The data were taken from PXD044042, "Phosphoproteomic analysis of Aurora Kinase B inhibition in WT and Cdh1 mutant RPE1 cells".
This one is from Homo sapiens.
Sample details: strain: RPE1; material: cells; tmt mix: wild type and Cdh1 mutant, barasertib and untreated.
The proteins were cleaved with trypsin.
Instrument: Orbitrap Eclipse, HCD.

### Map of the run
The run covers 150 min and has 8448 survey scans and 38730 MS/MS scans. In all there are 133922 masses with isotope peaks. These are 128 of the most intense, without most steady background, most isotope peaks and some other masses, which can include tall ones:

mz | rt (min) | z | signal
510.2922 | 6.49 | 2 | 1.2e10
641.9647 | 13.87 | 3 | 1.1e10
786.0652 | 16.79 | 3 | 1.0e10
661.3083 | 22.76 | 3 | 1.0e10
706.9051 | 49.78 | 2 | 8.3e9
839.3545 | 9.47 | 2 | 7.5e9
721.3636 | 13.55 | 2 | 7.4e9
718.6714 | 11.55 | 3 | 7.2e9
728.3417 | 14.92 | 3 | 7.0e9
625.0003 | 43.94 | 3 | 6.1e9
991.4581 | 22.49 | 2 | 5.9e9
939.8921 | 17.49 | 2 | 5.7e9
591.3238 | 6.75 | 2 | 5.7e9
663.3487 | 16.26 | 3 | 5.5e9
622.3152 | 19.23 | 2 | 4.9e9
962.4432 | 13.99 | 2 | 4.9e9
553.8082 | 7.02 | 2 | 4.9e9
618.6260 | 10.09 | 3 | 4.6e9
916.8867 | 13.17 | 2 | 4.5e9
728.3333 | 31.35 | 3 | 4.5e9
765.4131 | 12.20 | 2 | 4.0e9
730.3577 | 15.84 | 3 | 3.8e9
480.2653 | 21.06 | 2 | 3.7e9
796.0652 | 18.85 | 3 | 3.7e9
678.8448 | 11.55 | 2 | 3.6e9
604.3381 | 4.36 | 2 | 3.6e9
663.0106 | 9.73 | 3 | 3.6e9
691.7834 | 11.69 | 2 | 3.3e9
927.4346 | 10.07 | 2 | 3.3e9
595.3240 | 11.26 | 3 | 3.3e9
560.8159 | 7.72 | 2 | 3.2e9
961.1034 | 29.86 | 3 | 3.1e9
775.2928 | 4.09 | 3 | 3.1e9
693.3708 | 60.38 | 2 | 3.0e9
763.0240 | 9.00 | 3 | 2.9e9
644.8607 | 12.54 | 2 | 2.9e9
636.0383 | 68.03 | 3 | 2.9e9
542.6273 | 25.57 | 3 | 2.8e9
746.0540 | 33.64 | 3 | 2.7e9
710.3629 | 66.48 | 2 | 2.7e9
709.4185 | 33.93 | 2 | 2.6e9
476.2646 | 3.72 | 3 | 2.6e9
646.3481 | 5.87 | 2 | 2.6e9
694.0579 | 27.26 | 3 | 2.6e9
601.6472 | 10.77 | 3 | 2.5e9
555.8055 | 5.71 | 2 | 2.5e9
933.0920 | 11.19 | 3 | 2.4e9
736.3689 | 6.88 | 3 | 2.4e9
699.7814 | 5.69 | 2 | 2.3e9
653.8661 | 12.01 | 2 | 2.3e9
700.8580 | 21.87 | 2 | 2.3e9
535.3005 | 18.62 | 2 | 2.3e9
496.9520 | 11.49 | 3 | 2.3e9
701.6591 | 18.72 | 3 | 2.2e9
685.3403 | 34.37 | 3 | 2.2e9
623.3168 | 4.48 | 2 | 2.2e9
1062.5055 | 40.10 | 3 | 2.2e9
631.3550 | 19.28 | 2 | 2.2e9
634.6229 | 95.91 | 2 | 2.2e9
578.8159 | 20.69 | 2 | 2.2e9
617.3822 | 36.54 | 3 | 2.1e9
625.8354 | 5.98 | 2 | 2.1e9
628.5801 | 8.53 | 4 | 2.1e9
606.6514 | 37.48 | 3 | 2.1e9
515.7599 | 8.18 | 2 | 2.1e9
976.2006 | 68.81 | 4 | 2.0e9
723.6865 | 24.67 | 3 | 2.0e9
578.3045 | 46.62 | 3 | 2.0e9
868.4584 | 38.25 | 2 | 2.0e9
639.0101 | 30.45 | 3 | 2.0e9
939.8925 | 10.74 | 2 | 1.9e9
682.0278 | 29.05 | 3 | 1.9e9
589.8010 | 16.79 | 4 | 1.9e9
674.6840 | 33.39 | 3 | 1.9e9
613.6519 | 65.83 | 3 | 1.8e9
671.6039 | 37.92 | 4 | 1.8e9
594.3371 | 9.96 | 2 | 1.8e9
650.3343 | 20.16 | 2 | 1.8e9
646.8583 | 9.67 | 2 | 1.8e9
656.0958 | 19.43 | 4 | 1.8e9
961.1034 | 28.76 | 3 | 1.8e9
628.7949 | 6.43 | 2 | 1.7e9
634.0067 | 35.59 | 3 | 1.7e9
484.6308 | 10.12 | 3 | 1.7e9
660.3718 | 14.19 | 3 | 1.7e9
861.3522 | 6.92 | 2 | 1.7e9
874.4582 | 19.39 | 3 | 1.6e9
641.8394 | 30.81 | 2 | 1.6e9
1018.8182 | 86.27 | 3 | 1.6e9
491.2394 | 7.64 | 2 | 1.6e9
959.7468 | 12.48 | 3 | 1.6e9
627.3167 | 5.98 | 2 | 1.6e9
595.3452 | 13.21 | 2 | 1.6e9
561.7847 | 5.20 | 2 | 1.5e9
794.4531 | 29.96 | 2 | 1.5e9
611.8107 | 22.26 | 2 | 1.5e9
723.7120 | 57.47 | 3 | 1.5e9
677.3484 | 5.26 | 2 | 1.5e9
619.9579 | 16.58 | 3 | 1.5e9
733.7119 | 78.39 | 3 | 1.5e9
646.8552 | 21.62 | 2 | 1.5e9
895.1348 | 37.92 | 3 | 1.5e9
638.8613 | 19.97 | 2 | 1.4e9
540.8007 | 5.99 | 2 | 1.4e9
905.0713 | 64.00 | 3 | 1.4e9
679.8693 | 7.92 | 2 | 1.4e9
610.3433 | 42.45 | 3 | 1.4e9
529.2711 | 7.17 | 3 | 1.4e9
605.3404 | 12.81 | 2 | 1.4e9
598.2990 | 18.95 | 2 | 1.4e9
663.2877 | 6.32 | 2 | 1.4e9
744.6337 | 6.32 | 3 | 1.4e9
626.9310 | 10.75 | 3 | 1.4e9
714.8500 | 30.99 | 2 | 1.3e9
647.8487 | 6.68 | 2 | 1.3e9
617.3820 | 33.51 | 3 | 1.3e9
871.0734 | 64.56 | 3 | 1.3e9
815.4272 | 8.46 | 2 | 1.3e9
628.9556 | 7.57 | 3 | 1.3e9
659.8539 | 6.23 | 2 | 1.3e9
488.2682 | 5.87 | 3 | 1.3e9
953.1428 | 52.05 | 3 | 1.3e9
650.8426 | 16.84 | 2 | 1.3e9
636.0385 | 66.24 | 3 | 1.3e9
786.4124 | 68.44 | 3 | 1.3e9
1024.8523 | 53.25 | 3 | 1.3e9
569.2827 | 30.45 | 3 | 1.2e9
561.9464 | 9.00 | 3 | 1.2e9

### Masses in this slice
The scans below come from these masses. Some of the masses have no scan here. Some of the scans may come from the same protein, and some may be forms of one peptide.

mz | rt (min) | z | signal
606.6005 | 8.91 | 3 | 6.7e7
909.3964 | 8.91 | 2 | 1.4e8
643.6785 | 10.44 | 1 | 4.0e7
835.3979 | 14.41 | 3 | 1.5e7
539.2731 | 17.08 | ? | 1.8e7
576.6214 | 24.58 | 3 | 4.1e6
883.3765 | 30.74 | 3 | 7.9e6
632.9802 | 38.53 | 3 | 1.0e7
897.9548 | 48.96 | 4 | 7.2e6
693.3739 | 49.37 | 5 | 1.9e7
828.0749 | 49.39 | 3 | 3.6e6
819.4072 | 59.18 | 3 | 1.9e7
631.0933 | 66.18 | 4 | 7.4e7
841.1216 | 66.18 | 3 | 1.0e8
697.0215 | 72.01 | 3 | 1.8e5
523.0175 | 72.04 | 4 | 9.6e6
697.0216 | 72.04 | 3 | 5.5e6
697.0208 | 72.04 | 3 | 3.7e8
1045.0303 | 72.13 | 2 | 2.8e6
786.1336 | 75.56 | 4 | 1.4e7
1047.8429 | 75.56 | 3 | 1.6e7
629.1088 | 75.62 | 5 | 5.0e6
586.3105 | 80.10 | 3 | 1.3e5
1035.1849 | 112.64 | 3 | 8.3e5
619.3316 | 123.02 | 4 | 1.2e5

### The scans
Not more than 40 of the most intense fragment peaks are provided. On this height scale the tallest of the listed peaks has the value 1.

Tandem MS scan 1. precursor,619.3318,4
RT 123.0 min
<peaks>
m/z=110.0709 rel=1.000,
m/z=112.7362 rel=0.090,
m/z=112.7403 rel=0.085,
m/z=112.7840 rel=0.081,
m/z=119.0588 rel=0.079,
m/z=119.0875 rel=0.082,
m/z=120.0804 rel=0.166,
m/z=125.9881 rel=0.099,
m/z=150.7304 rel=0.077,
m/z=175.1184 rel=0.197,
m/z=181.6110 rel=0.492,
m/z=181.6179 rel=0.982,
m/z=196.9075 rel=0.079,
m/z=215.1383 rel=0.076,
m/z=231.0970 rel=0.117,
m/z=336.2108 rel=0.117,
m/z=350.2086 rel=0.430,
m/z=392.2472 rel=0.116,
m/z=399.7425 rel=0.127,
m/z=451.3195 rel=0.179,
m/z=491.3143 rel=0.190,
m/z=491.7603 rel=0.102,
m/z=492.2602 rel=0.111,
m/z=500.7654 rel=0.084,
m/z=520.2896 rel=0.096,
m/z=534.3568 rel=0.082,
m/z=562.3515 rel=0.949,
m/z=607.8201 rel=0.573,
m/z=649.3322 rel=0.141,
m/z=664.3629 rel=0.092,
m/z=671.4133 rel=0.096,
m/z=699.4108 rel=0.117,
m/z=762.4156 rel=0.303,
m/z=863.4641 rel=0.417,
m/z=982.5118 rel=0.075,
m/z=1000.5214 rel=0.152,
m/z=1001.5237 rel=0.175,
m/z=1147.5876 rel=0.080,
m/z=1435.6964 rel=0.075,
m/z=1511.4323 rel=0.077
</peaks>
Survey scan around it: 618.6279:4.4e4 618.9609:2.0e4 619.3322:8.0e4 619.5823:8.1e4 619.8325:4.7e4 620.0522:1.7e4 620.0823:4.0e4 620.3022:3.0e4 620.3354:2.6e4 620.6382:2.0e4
Peptide candidates: {"(tmtpro)-SVAHVTEADLFHTIETLMR": "99%"}
Source protein: CCR4-NOT transcription complex subunit 1 (CNOT1, A5YKK6)
Peaks accounted for: Imm-H = 110.0709, b3 = 562.3515, b9++ = 607.8201, b4++ = 350.2086, y7 = 863.4641, y6 = 762.4156, y1 = 175.1184, b2 = 491.3143, y8 isotope = 1001.5237, Imm-F = 120.0804, y8 = 1000.5214, y5 = 649.3322, b5++ = 399.7425, b4 = 699.4108, int. TE = 231.0970, b1 = 392.2472, y8-H2O++ isotope = 492.2602, y8-H2O++ = 491.7603, a4 = 671.4133, y4 = 520.2896, b10++ = 664.3629, y8++ = 500.7654, a3 = 534.3568, y9 = 1147.5876, int. TI = 215.1383, y8-H2O = 982.5118

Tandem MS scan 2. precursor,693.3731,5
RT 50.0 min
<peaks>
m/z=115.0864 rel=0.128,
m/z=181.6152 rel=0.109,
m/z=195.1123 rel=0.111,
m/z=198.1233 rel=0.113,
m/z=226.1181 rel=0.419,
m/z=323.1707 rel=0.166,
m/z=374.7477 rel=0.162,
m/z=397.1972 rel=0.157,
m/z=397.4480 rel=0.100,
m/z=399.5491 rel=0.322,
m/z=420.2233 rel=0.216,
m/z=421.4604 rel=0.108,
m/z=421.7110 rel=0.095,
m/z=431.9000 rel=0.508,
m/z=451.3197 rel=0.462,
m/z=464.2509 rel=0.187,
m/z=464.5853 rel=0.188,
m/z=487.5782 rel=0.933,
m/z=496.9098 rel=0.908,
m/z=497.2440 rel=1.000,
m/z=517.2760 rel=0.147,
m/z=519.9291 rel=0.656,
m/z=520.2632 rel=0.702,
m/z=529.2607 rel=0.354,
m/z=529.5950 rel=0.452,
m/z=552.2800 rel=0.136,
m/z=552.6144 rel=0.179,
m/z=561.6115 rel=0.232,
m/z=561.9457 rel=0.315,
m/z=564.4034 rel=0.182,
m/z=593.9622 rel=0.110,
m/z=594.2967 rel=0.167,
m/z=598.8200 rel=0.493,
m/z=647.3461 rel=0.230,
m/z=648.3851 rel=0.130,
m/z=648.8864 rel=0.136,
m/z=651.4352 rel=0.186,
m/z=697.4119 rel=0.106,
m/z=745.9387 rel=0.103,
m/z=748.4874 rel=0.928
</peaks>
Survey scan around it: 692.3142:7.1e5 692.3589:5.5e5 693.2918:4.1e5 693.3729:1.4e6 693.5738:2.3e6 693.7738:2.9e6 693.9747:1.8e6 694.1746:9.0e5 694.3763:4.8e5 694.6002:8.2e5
Peptide candidates: {"(tmtpro)-VISHDRDS(ph)PPPPPPPPPPPQPQPSLK(tmtpro)": "60%", "(tmtpro)-VIS(ph)HDRDSPPPPPPPPPPPQPQPSLK(tmtpro)": "30%"}
These differ only in where the modification sits.
Source protein: Protein virilizer homolog (VIRMA, Q69YN4)
Peaks accounted for (best match): b10+++ isotope = 497.2440, y4 = 748.4874, b10+++ = 496.9098, b8-H3PO4++ = 598.8200, y1 = 451.3197, b11+++ isotope = 529.5950, b11+++ = 529.2607, b12+++ isotope = 561.9457, b12+++ = 561.6115, b9-H3PO4++ = 647.3461, int. PPPQ = 420.2233, y3 = 651.4352, y2 = 564.4034, b13+++ isotope = 594.2967, int. PPQ = 323.1707, y4++ = 374.7477, int. PPPPQ = 517.2760, y9++ isotope = 648.8864, y9++ = 648.3851, b13+++ = 593.9622

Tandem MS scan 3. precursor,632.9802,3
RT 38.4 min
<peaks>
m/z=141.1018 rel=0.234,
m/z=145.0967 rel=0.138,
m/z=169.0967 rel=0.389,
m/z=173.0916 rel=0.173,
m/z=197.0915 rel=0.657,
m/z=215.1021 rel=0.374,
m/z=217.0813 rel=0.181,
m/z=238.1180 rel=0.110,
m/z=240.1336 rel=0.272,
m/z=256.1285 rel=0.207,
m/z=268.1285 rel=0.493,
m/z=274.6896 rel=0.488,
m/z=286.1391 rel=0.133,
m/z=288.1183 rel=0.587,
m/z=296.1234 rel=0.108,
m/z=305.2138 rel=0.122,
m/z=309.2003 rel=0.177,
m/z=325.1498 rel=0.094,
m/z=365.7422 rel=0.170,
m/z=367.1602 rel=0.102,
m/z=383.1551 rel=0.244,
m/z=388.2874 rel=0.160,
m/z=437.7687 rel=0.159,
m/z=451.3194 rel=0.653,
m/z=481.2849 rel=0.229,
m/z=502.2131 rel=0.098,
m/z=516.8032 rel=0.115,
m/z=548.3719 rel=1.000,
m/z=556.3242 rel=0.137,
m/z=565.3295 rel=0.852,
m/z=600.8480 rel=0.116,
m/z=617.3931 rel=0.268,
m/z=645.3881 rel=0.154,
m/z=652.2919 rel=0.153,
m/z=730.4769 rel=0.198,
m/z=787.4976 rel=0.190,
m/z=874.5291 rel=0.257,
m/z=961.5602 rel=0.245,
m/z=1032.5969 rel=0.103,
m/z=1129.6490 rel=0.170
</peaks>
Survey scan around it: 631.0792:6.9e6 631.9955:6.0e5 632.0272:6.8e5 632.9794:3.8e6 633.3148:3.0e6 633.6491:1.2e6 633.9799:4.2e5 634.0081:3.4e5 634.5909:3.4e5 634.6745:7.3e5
Peptide candidates: {"(ac)-ATADTPAPASSGLS(ph)PK(tmtpro)": "99%"}
Source protein: Zinc finger C3H1 domain-containing protein (ZFC3H1, O60293)
Peaks accounted for: y2 = 548.3719, y9-H3PO4++ = 565.3295, b2-H2O = 197.0915, y1 = 451.3194, int. TAD = 288.1183, b3-H2O = 268.1285, y2++ = 274.6896, int. PA = 169.0967, b2 = 215.1021, int. APA = 240.1336, y3-H3PO4 = 617.3931, y6-H3PO4 = 874.5291, y7-H3PO4 = 961.5602, b4-H2O = 383.1551, int. PA-CO = 141.1018, y7-H3PO4++ = 481.2849, int. PAS = 256.1285, y4-H3PO4 = 730.4769, y5-H3PO4 = 787.4976, int. DT = 217.0813, y3-H3PO4++ = 309.2003, int. TA = 173.0916, y4-H3PO4++ = 365.7422, y9-H3PO4 = 1129.6490, y6-H3PO4++ = 437.7687, b7-H2O = 652.2919, int. TA-CO = 145.0967, b3 = 286.1391, tag ion = 305.2138, y10-H3PO4++ = 600.8480, y8-H3PO4++ = 516.8032, int. PAS-H2O = 238.1180, y8-H3PO4 = 1032.5969, b5 = 502.2131

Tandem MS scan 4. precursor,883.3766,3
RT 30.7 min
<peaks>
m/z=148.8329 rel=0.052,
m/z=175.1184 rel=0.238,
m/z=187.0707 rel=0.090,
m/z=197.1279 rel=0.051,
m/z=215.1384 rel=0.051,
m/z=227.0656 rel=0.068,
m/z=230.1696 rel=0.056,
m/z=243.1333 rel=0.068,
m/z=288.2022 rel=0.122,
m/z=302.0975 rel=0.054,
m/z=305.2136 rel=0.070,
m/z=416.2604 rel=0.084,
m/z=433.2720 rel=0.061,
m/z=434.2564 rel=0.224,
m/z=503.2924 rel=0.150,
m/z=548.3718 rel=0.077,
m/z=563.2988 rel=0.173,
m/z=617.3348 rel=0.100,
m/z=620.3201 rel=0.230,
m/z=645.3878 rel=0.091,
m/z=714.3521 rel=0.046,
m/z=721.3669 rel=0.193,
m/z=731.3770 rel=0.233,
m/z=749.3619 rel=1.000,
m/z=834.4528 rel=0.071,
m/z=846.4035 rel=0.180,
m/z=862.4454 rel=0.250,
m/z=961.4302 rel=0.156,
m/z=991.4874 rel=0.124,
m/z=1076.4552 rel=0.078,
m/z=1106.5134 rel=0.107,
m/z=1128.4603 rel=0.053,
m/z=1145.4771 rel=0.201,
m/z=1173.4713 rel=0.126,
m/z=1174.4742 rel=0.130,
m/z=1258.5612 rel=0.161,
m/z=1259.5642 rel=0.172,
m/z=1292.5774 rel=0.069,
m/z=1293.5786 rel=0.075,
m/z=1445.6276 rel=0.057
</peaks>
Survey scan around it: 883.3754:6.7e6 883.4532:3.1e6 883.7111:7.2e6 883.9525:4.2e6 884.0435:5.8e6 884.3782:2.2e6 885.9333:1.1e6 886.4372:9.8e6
Peptide candidates: {"(tmtpro)-EEGELEDGEIS(ph)DDDNNSQIR": "99%"}
Source protein: Zinc finger C3H1 domain-containing protein (ZFC3H1, O60293)
Peaks accounted for: b4 = 749.3619, b5 = 862.4454, y1 = 175.1184, y6 = 731.3770, b3 = 620.3201, b1 = 434.2564, y10-H3PO4 = 1145.4771, a4 = 721.3669, y7 = 846.4035, b2 = 563.2988, y11-H3PO4 isotope = 1259.5642, y11-H3PO4 = 1258.5612, y8 = 961.4302, y4 = 503.2924, b6 = 991.4874, y2 = 288.2022, b7 = 1106.5134, y5 = 617.3348, int. EG = 187.0707, y3 = 416.2604, y9 = 1076.4552, b9 isotope = 1293.5786, a5 = 834.4528, tag ion = 305.2136, b9 = 1292.5774, int. EL = 243.1333, int. EDG = 302.0975, int. EL-CO = 215.1384, y6-NH3 = 714.3521

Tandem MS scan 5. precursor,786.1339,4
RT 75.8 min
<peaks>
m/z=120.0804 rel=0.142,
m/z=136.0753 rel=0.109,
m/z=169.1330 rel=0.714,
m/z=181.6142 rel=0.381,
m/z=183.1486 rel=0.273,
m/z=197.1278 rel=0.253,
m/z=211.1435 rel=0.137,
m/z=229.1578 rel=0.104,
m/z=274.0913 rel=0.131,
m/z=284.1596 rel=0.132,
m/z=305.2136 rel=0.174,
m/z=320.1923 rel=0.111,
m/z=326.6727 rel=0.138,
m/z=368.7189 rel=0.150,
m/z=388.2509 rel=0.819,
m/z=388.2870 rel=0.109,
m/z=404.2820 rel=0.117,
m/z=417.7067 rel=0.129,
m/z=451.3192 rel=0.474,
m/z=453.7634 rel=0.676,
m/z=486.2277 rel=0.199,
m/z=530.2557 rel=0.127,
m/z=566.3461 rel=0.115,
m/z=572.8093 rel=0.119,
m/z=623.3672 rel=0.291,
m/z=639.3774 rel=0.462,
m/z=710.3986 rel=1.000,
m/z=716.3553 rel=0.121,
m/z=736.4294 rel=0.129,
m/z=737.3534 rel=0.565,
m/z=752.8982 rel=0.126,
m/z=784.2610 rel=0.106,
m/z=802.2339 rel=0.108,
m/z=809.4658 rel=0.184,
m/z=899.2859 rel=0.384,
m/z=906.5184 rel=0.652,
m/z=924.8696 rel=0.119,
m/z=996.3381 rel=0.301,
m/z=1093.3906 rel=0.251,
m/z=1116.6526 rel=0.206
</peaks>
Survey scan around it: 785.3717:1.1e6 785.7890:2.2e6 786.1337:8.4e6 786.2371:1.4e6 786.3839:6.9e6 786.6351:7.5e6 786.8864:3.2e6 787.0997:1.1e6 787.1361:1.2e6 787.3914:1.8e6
Peptide candidates: {"(tmtpro)-T(ph)PPGPPPPDDDEDDPVPLPVSGDK(tmtpro)": "90%"}
Source protein: Protein virilizer homolog (VIRMA, Q69YN4)
Peaks accounted for: y4 = 710.3986, int. PV-CO = 169.1330, y6++ = 453.7634, y6 = 906.5184, b4 = 737.3534, y1 = 451.3192, b4-H3PO4 = 639.3774, y3 = 623.3672, int. PL-CO = 183.1486, int. PV = 197.1278, y8 = 1116.6526, b1 = 486.2277, y5 = 809.4658, tag ion = 305.2136, int. PL = 211.1435, int. PVS = 284.1596, b5-H3PO4 = 736.4294, y2 = 566.3461

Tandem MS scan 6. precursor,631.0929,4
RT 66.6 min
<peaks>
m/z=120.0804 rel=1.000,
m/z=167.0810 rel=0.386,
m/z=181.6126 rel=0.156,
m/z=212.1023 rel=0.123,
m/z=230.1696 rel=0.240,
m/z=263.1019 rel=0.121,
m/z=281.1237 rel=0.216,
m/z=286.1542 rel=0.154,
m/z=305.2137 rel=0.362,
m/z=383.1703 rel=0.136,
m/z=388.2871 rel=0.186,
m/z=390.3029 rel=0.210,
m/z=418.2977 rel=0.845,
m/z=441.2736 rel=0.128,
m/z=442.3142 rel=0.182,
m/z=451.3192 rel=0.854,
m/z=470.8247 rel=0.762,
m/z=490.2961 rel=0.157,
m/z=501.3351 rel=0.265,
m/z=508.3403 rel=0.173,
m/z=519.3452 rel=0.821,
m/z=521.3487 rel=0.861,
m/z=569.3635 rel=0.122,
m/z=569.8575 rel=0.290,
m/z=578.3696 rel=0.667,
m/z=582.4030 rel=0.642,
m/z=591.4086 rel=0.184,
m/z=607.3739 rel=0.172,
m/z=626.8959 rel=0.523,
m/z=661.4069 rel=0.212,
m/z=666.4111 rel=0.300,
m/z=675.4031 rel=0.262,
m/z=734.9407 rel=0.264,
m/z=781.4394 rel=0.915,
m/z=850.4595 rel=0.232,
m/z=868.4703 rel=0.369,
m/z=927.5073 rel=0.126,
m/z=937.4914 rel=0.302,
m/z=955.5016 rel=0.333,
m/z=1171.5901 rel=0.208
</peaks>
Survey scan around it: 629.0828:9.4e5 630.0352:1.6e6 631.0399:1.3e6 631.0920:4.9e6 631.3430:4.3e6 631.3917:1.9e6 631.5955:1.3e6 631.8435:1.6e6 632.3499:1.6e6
Peptide candidates: {"(tmtpro)-LTFDSSFS(ph)PNTGK(tmtpro)K(tmtpro)": "99%"}
Source protein: Non-selective voltage-gated ion channel VDAC1 (VDAC1, P21796)
Peaks accounted for: Imm-F = 120.0804, b4 = 781.4394, y4++ = 521.3487, y1 = 451.3192, b1 = 418.2977, b2 = 519.3452, y3++ = 470.8247, y5++ = 578.3696, y6++ = 626.8959, b5 = 868.4703, tag ion = 305.2137, b6 = 955.5016, b6-H2O = 937.4914, b3 = 666.4111, y5-NH3++ = 569.8575, b2-H2O = 501.3351, y8-H3PO4++ = 734.9407, b5-H2O = 850.4595, y7-H3PO4++ = 661.4069, a1 = 390.3029, b8-H3PO4 = 1171.5901, y2++ = 442.3142, a6 = 927.5073, int. PN = 212.1023, y5-H2O++ = 569.3635, int. FD = 263.1019

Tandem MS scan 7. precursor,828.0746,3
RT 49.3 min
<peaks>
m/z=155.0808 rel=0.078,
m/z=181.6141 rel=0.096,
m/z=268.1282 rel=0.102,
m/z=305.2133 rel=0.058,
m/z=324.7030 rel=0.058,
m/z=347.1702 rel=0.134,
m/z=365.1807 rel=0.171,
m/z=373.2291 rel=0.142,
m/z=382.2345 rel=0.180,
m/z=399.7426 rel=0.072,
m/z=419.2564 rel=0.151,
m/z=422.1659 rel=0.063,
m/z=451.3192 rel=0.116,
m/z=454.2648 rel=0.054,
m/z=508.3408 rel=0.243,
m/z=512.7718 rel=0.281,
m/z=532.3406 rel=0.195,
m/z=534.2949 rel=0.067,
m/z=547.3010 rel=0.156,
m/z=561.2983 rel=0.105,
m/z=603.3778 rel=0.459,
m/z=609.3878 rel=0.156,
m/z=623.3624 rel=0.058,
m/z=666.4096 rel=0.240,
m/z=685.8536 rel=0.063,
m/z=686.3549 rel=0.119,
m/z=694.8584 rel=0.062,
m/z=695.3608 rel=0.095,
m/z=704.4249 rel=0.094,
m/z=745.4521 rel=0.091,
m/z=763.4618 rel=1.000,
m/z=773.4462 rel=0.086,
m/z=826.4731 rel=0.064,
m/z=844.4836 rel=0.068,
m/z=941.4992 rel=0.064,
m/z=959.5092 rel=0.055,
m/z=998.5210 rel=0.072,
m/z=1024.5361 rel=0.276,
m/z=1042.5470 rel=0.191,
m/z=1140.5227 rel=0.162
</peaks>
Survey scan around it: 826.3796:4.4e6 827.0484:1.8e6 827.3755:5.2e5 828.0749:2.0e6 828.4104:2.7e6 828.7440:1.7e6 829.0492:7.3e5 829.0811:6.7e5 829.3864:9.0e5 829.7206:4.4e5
Peptide candidates: {"(tmtpro)-NLATS(ph)ADT(ph)PPSTVPGTGK(tmtpro)": "90%", "(tmtpro)-NLATS(ph)ADTPPS(ph)TVPGTGK(tmtpro)": "5%"}
These differ only in where the modification sits.
Source protein: Serine/threonine-protein kinase SMG1 (SMG1, Q96Q15)
Peaks accounted for (best match): y5 = 763.4618, b3 = 603.3778, y2 = 508.3408, y4 = 666.4096, b2 = 532.3406, y5++ = 382.2345, b8-H3PO4 = 1140.5227, y3 = 609.3878, b1 = 419.2564, y5-H2O++ = 373.2291, y1 = 451.3192, b4 = 704.4249, y5-H2O = 745.4521, b5-H3PO4 = 773.4462, int. PG = 155.0808, b6-H3PO4 = 844.4836, y4-H2O++ = 324.7030, tag ion = 305.2133, b7-H3PO4 = 959.5092

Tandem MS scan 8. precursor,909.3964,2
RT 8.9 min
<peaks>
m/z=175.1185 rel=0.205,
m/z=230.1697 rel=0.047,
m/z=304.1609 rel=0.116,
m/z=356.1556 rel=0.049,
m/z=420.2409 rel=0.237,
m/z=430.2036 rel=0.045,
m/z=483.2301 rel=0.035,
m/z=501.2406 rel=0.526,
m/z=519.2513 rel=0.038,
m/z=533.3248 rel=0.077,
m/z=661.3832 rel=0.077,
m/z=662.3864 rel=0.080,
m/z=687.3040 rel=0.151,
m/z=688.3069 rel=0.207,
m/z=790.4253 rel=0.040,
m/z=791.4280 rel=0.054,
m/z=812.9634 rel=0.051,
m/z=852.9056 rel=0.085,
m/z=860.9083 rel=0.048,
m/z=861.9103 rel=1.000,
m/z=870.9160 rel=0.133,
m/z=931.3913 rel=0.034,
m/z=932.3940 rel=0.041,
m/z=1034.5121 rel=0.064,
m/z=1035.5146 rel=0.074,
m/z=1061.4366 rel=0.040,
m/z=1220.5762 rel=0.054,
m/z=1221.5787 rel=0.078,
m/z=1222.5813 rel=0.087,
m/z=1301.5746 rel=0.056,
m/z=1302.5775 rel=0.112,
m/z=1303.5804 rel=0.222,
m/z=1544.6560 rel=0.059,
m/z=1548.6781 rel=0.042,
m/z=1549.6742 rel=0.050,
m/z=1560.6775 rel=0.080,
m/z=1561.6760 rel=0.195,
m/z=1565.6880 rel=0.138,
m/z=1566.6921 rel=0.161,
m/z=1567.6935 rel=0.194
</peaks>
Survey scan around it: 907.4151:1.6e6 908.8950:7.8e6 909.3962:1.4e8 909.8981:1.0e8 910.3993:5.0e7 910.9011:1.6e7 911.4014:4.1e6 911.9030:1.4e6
Peptide candidates: {"(tmtpro)-DLQEQDADAGS(ph)ER": "99%"}
Source protein: Putative ATP-dependent RNA helicase DHX57 (DHX57, Q6P158)
Peaks accounted for: y5-H3PO4 = 501.2406, b1 = 420.2409, y1 = 175.1185, y7-H3PO4 = 687.3040, y2 = 304.1609, b2 = 533.3248, b3 = 661.3832, y4-H3PO4 = 430.2036, b4 = 790.4253

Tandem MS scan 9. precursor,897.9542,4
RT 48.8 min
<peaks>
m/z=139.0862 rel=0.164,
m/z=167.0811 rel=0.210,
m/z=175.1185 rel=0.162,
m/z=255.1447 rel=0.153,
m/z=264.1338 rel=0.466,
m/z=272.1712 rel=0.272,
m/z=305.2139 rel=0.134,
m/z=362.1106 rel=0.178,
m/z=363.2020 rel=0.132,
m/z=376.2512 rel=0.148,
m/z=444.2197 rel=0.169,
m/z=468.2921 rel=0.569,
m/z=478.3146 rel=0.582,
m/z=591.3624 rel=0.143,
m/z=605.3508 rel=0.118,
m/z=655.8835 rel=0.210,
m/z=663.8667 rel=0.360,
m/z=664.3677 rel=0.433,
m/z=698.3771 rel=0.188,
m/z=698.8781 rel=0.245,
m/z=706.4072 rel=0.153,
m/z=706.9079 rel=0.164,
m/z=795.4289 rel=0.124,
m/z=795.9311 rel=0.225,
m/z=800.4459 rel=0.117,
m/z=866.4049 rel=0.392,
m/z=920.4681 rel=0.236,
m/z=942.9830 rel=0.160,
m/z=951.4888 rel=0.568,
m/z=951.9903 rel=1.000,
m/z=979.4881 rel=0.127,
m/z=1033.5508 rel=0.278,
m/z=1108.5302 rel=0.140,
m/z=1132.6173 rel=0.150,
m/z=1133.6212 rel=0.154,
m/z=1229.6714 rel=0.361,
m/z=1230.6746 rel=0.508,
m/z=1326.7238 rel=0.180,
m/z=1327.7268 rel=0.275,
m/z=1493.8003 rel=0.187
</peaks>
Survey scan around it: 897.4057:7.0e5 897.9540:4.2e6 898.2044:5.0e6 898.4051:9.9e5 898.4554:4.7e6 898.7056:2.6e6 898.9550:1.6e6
Peptide candidates: {"(tmtpro)-AFK(tmtpro)PEETSSNSDPPS(ph)PPVLNNSHPVPR": "99%"}
Source protein: Zinc finger C3H1 domain-containing protein (ZFC3H1, O60293)
Peaks accounted for: b12++ isotope = 951.9903, b3++ = 478.3146, y4 = 468.2921, b12++ = 951.4888, y11 isotope = 1230.6746, y12++ isotope = 664.3677, y11 = 1229.6714, y12++ = 663.8667, y9 = 1033.5508, y12 isotope = 1327.7268, y2 = 272.1712, y13-H3PO4++ isotope = 698.8781, y8 = 920.4681, y15-H3PO4++ isotope = 795.9311, b6++ = 655.8835, y13-H3PO4++ = 698.3771, y12 = 1326.7238, int. PPS(ph) = 362.1106, b7++ isotope = 706.9079, y1 = 175.1185, b12-NH3++ = 942.9830, y10 isotope = 1133.6212, y2-NH3 = 255.1447, b7++ = 706.4072, y10 = 1132.6173, b1 = 376.2512, b5++ = 591.3624, tag ion = 305.2139, y15-H3PO4++ = 795.4289, y5 = 605.3508

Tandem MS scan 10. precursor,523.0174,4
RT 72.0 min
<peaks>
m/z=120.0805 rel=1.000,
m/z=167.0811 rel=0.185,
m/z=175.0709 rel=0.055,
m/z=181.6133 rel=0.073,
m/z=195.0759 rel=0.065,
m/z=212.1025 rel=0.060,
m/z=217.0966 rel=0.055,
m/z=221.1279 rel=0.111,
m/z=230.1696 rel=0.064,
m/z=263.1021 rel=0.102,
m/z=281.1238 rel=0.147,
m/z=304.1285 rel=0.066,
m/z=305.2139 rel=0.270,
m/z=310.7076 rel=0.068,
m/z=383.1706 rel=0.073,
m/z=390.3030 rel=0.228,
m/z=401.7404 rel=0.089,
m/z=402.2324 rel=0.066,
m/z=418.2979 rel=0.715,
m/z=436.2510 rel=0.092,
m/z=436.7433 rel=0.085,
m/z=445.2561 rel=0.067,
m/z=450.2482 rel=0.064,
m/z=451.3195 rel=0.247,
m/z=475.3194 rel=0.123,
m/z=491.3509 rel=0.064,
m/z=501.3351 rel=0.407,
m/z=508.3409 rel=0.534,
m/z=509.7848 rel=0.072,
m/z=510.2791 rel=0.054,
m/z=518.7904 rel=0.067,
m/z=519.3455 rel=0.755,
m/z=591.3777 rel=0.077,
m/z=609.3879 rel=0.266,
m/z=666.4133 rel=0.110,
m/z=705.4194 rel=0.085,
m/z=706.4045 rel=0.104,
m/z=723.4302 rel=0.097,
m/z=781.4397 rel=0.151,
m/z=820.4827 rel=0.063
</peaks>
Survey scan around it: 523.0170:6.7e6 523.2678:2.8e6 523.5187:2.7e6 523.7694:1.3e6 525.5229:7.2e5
Against scan 6, the neutral mass is about 432.30 Da lighter. Shared peaks include scan 6's b1, b2, b3, b4 and y1.
Peptide candidates: {"(tmtpro)-LTFDSSFS(ph)PNTGK(tmtpro)": "95%"}
Source protein: Non-selective voltage-gated ion channel VDAC1 (VDAC1, P21796)
Peaks accounted for: Imm-F = 120.0805, b2 = 519.3455, b1 = 418.2979, y2 = 508.3409, b2-H2O = 501.3351, tag ion = 305.2139, y3 = 609.3879, y1 = 451.3195, a1 = 390.3030, b4 = 781.4397, b3 = 666.4133, y4-NH3 = 706.4045, int. FD = 263.1021, y4 = 723.4302, y5-H2O++ = 401.7404, y4-H2O = 705.4194, y3-H2O = 591.3777, y6-H3PO4++ = 445.2561, y7-H3PO4++ = 518.7904, y5-NH3++ = 402.2324, a2 = 491.3509, y5 = 820.4827, int. PN = 212.1025, int. SS = 175.0709

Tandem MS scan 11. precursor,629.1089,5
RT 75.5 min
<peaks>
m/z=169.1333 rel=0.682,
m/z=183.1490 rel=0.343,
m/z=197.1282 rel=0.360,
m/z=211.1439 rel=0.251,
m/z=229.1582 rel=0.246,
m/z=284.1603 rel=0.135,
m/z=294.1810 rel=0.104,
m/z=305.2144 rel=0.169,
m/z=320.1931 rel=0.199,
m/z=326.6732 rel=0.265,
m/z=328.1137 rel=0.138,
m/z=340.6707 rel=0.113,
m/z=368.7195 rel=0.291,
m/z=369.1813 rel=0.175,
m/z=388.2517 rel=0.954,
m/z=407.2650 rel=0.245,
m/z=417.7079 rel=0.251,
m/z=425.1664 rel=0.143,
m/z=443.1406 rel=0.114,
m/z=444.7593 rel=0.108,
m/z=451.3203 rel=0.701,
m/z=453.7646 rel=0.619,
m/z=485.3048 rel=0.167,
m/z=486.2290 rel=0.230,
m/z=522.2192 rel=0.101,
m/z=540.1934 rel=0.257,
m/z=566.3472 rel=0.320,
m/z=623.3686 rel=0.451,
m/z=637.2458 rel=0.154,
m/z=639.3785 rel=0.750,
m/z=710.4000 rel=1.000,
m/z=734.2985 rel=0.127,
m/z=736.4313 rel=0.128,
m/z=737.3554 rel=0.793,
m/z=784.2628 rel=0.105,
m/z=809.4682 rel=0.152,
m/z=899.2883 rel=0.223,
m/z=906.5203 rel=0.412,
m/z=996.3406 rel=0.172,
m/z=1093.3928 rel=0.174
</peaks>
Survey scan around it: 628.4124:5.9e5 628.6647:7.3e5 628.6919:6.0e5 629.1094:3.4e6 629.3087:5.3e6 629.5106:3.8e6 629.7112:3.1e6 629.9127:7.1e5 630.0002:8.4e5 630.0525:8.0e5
The same neutral mass as scan 5, in a different charge state and at about the same time. Recurring here: scan 5's b4, y1, y2, y3, y4, y5, y6 and y6++.
Peptide candidates: {"(tmtpro)-T(ph)PPGPPPPDDDEDDPVPLPVSGDK(tmtpro)": "90%"}
Source protein: Protein virilizer homolog (VIRMA, Q69YN4)
Peaks accounted for: y4 = 710.4000, b4 = 737.3554, b4-H3PO4 = 639.3785, y1 = 451.3203, int. PV-CO = 169.1333, y6++ = 453.7646, y3 = 623.3686, y6 = 906.5203, int. PV = 197.1282, int. PL-CO = 183.1490, y2 = 566.3472, int. PPDDD = 540.1934, int. PL = 211.1439, int. PVPL = 407.2650, b1 = 486.2290, tag ion = 305.2144, b2-H3PO4 = 485.3048, int. PPPDDD = 637.2458, y5 = 809.4682, int. PPDD = 425.1664, int. PDD = 328.1137, int. PVS = 284.1603, b5-H3PO4 = 736.4313, int. PDDD = 443.1406, y6-H2O++ = 444.7593, int. PVP = 294.1810, int. PPPDD = 522.2192

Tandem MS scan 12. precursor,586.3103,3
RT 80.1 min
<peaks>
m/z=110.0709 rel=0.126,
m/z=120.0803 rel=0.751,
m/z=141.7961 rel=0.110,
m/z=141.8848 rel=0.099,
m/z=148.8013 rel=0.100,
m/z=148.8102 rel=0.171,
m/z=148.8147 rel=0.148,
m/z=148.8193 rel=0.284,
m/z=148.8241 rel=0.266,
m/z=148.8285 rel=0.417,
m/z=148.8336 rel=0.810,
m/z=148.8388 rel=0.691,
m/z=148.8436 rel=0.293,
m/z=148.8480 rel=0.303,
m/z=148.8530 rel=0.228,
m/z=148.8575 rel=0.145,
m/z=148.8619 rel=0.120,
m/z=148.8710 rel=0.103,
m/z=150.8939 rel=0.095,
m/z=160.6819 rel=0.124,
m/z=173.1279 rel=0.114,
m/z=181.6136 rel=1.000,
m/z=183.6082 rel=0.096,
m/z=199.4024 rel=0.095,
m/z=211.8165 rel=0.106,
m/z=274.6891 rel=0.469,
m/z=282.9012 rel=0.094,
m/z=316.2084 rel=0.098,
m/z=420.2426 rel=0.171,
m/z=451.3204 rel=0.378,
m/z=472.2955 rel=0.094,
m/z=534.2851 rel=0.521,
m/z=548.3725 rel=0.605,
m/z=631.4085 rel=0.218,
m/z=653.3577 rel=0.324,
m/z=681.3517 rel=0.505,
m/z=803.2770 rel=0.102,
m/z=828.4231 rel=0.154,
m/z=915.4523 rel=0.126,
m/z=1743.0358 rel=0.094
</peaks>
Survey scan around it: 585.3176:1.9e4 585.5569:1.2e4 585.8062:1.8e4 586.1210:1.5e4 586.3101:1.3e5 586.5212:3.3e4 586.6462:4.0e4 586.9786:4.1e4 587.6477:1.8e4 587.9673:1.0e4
Peptide candidates: {"(tmtpro)-DNFFSLT(ph)PK(tmtpro)": "99%"}
Source protein: Shugoshin 2 (SGO2, Q562F6)
Peaks accounted for: Imm-F = 120.0803, y2 = 548.3725, b2 = 534.2851, b3 = 681.3517, y2++ = 274.6891, y1 = 451.3204, a3 = 653.3577, y3-H3PO4 = 631.4085, b1 = 420.2426, b4 = 828.4231, b5 = 915.4523, y3-H3PO4++ = 316.2084

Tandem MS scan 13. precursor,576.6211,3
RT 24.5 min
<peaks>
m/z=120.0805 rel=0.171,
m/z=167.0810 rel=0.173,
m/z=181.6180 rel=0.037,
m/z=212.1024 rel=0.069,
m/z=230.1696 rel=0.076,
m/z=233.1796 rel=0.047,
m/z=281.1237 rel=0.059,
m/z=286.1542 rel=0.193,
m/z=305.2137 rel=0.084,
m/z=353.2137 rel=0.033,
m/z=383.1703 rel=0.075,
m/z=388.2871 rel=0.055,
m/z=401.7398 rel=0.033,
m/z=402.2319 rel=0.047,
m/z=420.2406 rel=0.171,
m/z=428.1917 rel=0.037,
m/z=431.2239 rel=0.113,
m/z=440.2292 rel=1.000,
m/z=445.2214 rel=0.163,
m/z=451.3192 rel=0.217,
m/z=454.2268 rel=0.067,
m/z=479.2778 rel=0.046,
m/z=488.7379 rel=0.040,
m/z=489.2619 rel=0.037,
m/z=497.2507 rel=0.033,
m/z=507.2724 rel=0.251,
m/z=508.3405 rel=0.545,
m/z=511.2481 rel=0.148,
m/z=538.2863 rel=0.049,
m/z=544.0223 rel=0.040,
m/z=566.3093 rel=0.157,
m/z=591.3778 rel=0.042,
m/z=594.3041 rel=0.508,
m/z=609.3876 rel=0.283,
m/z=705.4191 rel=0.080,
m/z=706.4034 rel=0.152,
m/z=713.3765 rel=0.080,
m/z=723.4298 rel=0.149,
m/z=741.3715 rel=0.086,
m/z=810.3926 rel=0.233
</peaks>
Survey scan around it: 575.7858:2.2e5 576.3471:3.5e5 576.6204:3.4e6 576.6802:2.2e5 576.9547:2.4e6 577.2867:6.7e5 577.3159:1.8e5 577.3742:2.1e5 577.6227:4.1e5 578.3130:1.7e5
Relative to scan 10, the neutral mass is about 361.20 Da lighter. Recurring here: that scan's y1, y2, y3 and y4. Moved by the same mass: scan 10's b4 to 420.2406 (b1 here).
Peptide candidates: {"(tmtpro)-DSSFS(ph)PNTGK(tmtpro)": "99%"}
Source protein: Non-selective voltage-gated ion channel VDAC1 (VDAC1, P21796)
Peaks accounted for: y2 = 508.3405, b3 = 594.3041, y3 = 609.3876, b2 = 507.2724, b5-H3PO4 = 810.3926, y1 = 451.3192, Imm-F = 120.0805, b1 = 420.2406, a3 = 566.3093, y4-NH3 = 706.4034, y4 = 723.4298, b4 = 741.3715, tag ion = 305.2137, a4 = 713.3765, y4-H2O = 705.4191, int. PN = 212.1024, y5-NH3++ = 402.2319, a2 = 479.2778, y3-H2O = 591.3778, b2-H2O = 489.2619, y4-H2O++ = 353.2137, y5-H2O++ = 401.7398

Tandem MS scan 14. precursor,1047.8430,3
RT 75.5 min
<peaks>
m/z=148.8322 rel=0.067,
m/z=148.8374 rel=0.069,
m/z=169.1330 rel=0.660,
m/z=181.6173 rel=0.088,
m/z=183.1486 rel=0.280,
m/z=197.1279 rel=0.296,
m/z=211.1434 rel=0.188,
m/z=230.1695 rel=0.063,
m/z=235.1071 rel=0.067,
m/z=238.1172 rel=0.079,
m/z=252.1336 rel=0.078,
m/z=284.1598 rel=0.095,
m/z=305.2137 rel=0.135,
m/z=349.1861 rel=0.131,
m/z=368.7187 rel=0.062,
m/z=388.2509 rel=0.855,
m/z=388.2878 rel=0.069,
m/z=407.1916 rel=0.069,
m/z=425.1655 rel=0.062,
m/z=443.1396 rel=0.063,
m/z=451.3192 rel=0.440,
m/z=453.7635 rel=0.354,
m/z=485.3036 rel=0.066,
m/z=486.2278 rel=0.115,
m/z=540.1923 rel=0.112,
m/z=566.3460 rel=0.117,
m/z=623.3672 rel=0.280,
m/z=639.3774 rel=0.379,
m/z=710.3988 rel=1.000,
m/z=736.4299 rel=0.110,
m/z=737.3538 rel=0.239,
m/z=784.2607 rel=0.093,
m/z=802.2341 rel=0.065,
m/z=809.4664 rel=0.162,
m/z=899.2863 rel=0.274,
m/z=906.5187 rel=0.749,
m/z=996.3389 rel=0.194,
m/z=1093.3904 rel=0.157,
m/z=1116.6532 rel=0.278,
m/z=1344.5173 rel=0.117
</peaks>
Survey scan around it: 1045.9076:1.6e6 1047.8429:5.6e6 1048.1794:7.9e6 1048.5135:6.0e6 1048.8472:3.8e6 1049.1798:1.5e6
The same neutral mass as scan 5, in a different charge state and at about the same time. The peaks in common include scan 5's y1, y2, y3, y4, y5, y6, y6++ and y8.
Peptide candidates: {"(tmtpro)-T(ph)PPGPPPPDDDEDDPVPLPVSGDK(tmtpro)": "90%"}
Source protein: Protein virilizer homolog (VIRMA, Q69YN4)
Peaks accounted for: y4 = 710.3988, y6 = 906.5187, int. PV-CO = 169.1330, y1 = 451.3192, b4-H3PO4 = 639.3774, y6++ = 453.7635, int. PV = 197.1279, int. PL-CO = 183.1486, y3 = 623.3672, y8 = 1116.6532, b4 = 737.3538, int. PL = 211.1434, y5 = 809.4664, tag ion = 305.2137, int. PPGP = 349.1861, y2 = 566.3460, b1 = 486.2278, int. PPDDD = 540.1923, b5-H3PO4 = 736.4299, int. PVS = 284.1598, int. PPG = 252.1336, int. PPPD = 407.1916, b2-H3PO4 = 485.3036, int. PDDD = 443.1396, int. PPDD = 425.1655

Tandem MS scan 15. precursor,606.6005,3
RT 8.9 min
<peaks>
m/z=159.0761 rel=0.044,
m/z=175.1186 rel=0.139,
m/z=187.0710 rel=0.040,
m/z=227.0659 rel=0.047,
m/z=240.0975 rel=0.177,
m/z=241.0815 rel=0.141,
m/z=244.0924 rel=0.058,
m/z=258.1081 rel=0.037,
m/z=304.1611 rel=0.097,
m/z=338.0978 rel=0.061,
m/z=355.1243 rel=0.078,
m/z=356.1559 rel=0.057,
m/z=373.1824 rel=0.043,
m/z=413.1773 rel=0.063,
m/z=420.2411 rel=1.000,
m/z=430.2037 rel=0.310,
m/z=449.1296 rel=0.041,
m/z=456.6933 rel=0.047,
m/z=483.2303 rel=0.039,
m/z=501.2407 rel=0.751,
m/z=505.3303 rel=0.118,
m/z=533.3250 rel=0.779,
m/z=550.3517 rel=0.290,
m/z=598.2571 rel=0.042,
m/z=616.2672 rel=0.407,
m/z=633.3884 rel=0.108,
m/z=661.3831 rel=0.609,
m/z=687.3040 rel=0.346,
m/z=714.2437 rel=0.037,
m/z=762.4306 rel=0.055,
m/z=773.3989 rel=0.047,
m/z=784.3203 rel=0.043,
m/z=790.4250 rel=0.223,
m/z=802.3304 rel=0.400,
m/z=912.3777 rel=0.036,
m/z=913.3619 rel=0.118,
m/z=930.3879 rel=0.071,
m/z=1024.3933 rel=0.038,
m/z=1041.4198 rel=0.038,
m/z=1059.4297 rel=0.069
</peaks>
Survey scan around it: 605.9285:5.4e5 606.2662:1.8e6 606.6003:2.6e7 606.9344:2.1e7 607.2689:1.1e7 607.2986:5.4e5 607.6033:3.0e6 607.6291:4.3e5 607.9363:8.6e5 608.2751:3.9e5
Same neutral mass as scan 8, in a different charge state and at about the same time. Recurring here: scan 8's b1, b2, b3, b4, y1 and y2.
Peptide candidates: {"(tmtpro)-DLQEQDADAGS(ph)ER": "99%"}
Source protein: Putative ATP-dependent RNA helicase DHX57 (DHX57, Q6P158)
Peaks accounted for: b1 = 420.2411, b2 = 533.3250, y5-H3PO4 = 501.2407, b3 = 661.3831, y6-H3PO4 = 616.2672, y8-H3PO4 = 802.3304, y7-H3PO4 = 687.3040, y4-H3PO4 = 430.2037, b4 = 790.4250, int. QE-H2O = 240.0975, y1 = 175.1186, a2 = 505.3303, a3 = 633.3884, y2 = 304.1611, y9-H3PO4 = 930.3879, y10-H3PO4 = 1059.4297, int. QD = 244.0924, a4 = 762.4306, b4-NH3 = 773.3989, int. DA-CO = 159.0761, y3-H3PO4 = 373.1824, int. DA = 187.0710, y6 = 714.2437, int. QE = 258.1081

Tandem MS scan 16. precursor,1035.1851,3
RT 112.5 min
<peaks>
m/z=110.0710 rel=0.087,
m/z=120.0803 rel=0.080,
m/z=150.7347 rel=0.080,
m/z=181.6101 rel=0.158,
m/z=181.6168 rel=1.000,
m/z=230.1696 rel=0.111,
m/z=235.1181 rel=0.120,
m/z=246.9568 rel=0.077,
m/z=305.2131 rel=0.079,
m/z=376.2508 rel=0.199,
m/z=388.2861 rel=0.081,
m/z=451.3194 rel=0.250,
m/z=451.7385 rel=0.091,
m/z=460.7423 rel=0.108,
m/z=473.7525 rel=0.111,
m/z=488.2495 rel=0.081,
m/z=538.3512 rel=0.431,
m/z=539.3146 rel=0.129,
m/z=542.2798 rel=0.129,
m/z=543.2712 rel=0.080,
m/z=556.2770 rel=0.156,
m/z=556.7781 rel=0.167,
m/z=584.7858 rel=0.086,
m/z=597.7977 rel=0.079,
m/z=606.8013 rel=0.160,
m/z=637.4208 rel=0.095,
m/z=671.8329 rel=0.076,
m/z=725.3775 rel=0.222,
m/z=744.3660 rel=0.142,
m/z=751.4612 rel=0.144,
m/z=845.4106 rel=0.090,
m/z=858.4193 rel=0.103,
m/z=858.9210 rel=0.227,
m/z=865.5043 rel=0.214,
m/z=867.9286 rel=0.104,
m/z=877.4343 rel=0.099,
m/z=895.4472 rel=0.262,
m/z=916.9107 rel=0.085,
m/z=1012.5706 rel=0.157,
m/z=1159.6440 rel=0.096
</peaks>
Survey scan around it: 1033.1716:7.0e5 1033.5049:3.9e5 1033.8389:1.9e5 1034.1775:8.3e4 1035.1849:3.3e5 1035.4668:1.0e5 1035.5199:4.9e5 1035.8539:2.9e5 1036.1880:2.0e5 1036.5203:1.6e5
Peptide candidates: {"(tmtpro)-AYGETS(ph)PHTFQLDLFFNNVSK(tmtpro)": "80%", "(tmtpro)-AYGET(ph)SPHTFQLDLFFNNVSK(tmtpro)": "10%", "(tmtpro)-AYGETSPHT(ph)FQLDLFFNNVSK(tmtpro)": "5%"}
These differ only in where the modification sits.
Source protein: Protein virilizer homolog (VIRMA, Q69YN4)
Peaks accounted for (best match): y2 = 538.3512, b6-H3PO4 = 895.4472, y1 = 451.3194, b4 = 725.3775, y5 = 865.5043, b1 = 376.2508, y6 = 1012.5706, y4 = 751.4612, b2 = 539.3146, y7 = 1159.6440, y3 = 637.4208, Imm-H = 110.0710, Imm-F = 120.0803, tag ion = 305.2131

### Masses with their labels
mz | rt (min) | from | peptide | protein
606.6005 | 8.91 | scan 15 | (tmtpro)-DLQEQDADAGS(ph)ER | DHX57
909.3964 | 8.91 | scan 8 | (tmtpro)-DLQEQDADAGS(ph)ER | DHX57
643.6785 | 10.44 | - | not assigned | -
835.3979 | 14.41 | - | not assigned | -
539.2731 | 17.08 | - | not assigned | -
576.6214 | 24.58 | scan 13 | (tmtpro)-DSSFS(ph)PNTGK(tmtpro) | VDAC1
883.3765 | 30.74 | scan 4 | (tmtpro)-EEGELEDGEIS(ph)DDDNNSQIR | ZFC3H1
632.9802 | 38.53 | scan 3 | (ac)-ATADTPAPASSGLS(ph)PK(tmtpro) | ZFC3H1
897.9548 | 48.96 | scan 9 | (tmtpro)-AFK(tmtpro)PEETSSNSDPPS(ph)PPVLNNSHPVPR | ZFC3H1
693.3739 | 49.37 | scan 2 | (tmtpro)-VISHDRDS(ph)PPPPPPPPPPPQPQPSLK(tmtpro) (site uncertain) | VIRMA
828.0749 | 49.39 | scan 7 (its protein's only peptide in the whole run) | (tmtpro)-NLATS(ph)ADT(ph)PPSTVPGTGK(tmtpro) (site uncertain) | SMG1 (rests on one peptide)
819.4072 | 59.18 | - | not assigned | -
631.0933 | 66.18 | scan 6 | (tmtpro)-LTFDSSFS(ph)PNTGK(tmtpro)K(tmtpro) | VDAC1
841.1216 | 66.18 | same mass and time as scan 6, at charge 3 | (tmtpro)-LTFDSSFS(ph)PNTGK(tmtpro)K(tmtpro) | VDAC1
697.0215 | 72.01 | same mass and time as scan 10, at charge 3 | (tmtpro)-LTFDSSFS(ph)PNTGK(tmtpro) | VDAC1
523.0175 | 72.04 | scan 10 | (tmtpro)-LTFDSSFS(ph)PNTGK(tmtpro) | VDAC1
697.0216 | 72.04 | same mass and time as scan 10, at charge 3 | (tmtpro)-LTFDSSFS(ph)PNTGK(tmtpro) | VDAC1
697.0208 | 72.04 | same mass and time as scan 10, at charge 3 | (tmtpro)-LTFDSSFS(ph)PNTGK(tmtpro) | VDAC1
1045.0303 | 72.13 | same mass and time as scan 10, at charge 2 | (tmtpro)-LTFDSSFS(ph)PNTGK(tmtpro) | VDAC1
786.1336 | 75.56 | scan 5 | (tmtpro)-T(ph)PPGPPPPDDDEDDPVPLPVSGDK(tmtpro) | VIRMA
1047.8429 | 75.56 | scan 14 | (tmtpro)-T(ph)PPGPPPPDDDEDDPVPLPVSGDK(tmtpro) | VIRMA
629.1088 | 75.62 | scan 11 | (tmtpro)-T(ph)PPGPPPPDDDEDDPVPLPVSGDK(tmtpro) | VIRMA
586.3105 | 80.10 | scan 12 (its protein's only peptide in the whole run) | (tmtpro)-DNFFSLT(ph)PK(tmtpro) | SGO2 (rests on one peptide)
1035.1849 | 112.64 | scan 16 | (tmtpro)-AYGETS(ph)PHTFQLDLFFNNVSK(tmtpro) (site uncertain) | VIRMA
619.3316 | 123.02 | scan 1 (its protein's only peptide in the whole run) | (tmtpro)-SVAHVTEADLFHTIETLMR | CNOT1 (rests on one peptide)

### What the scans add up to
- Scans 2, 5, 11, 14 and 16: 3 peptides of Protein virilizer homolog (VIRMA, Q69YN4). These scans cover residues 58-78, 131-156 and 184-207 of its 1812 residues.
- Scans 3, 4 and 9: 3 peptides of Zinc finger C3H1 domain-containing protein (ZFC3H1, O60293). These scans cover residues 2-37 and 641-667 of its 1989 residues.
- Scans 6, 10 and 13: 3 peptides of Non-selective voltage-gated ion channel VDAC1 (VDAC1, P21796). These scans cover residues 97-110 of its 283 residues.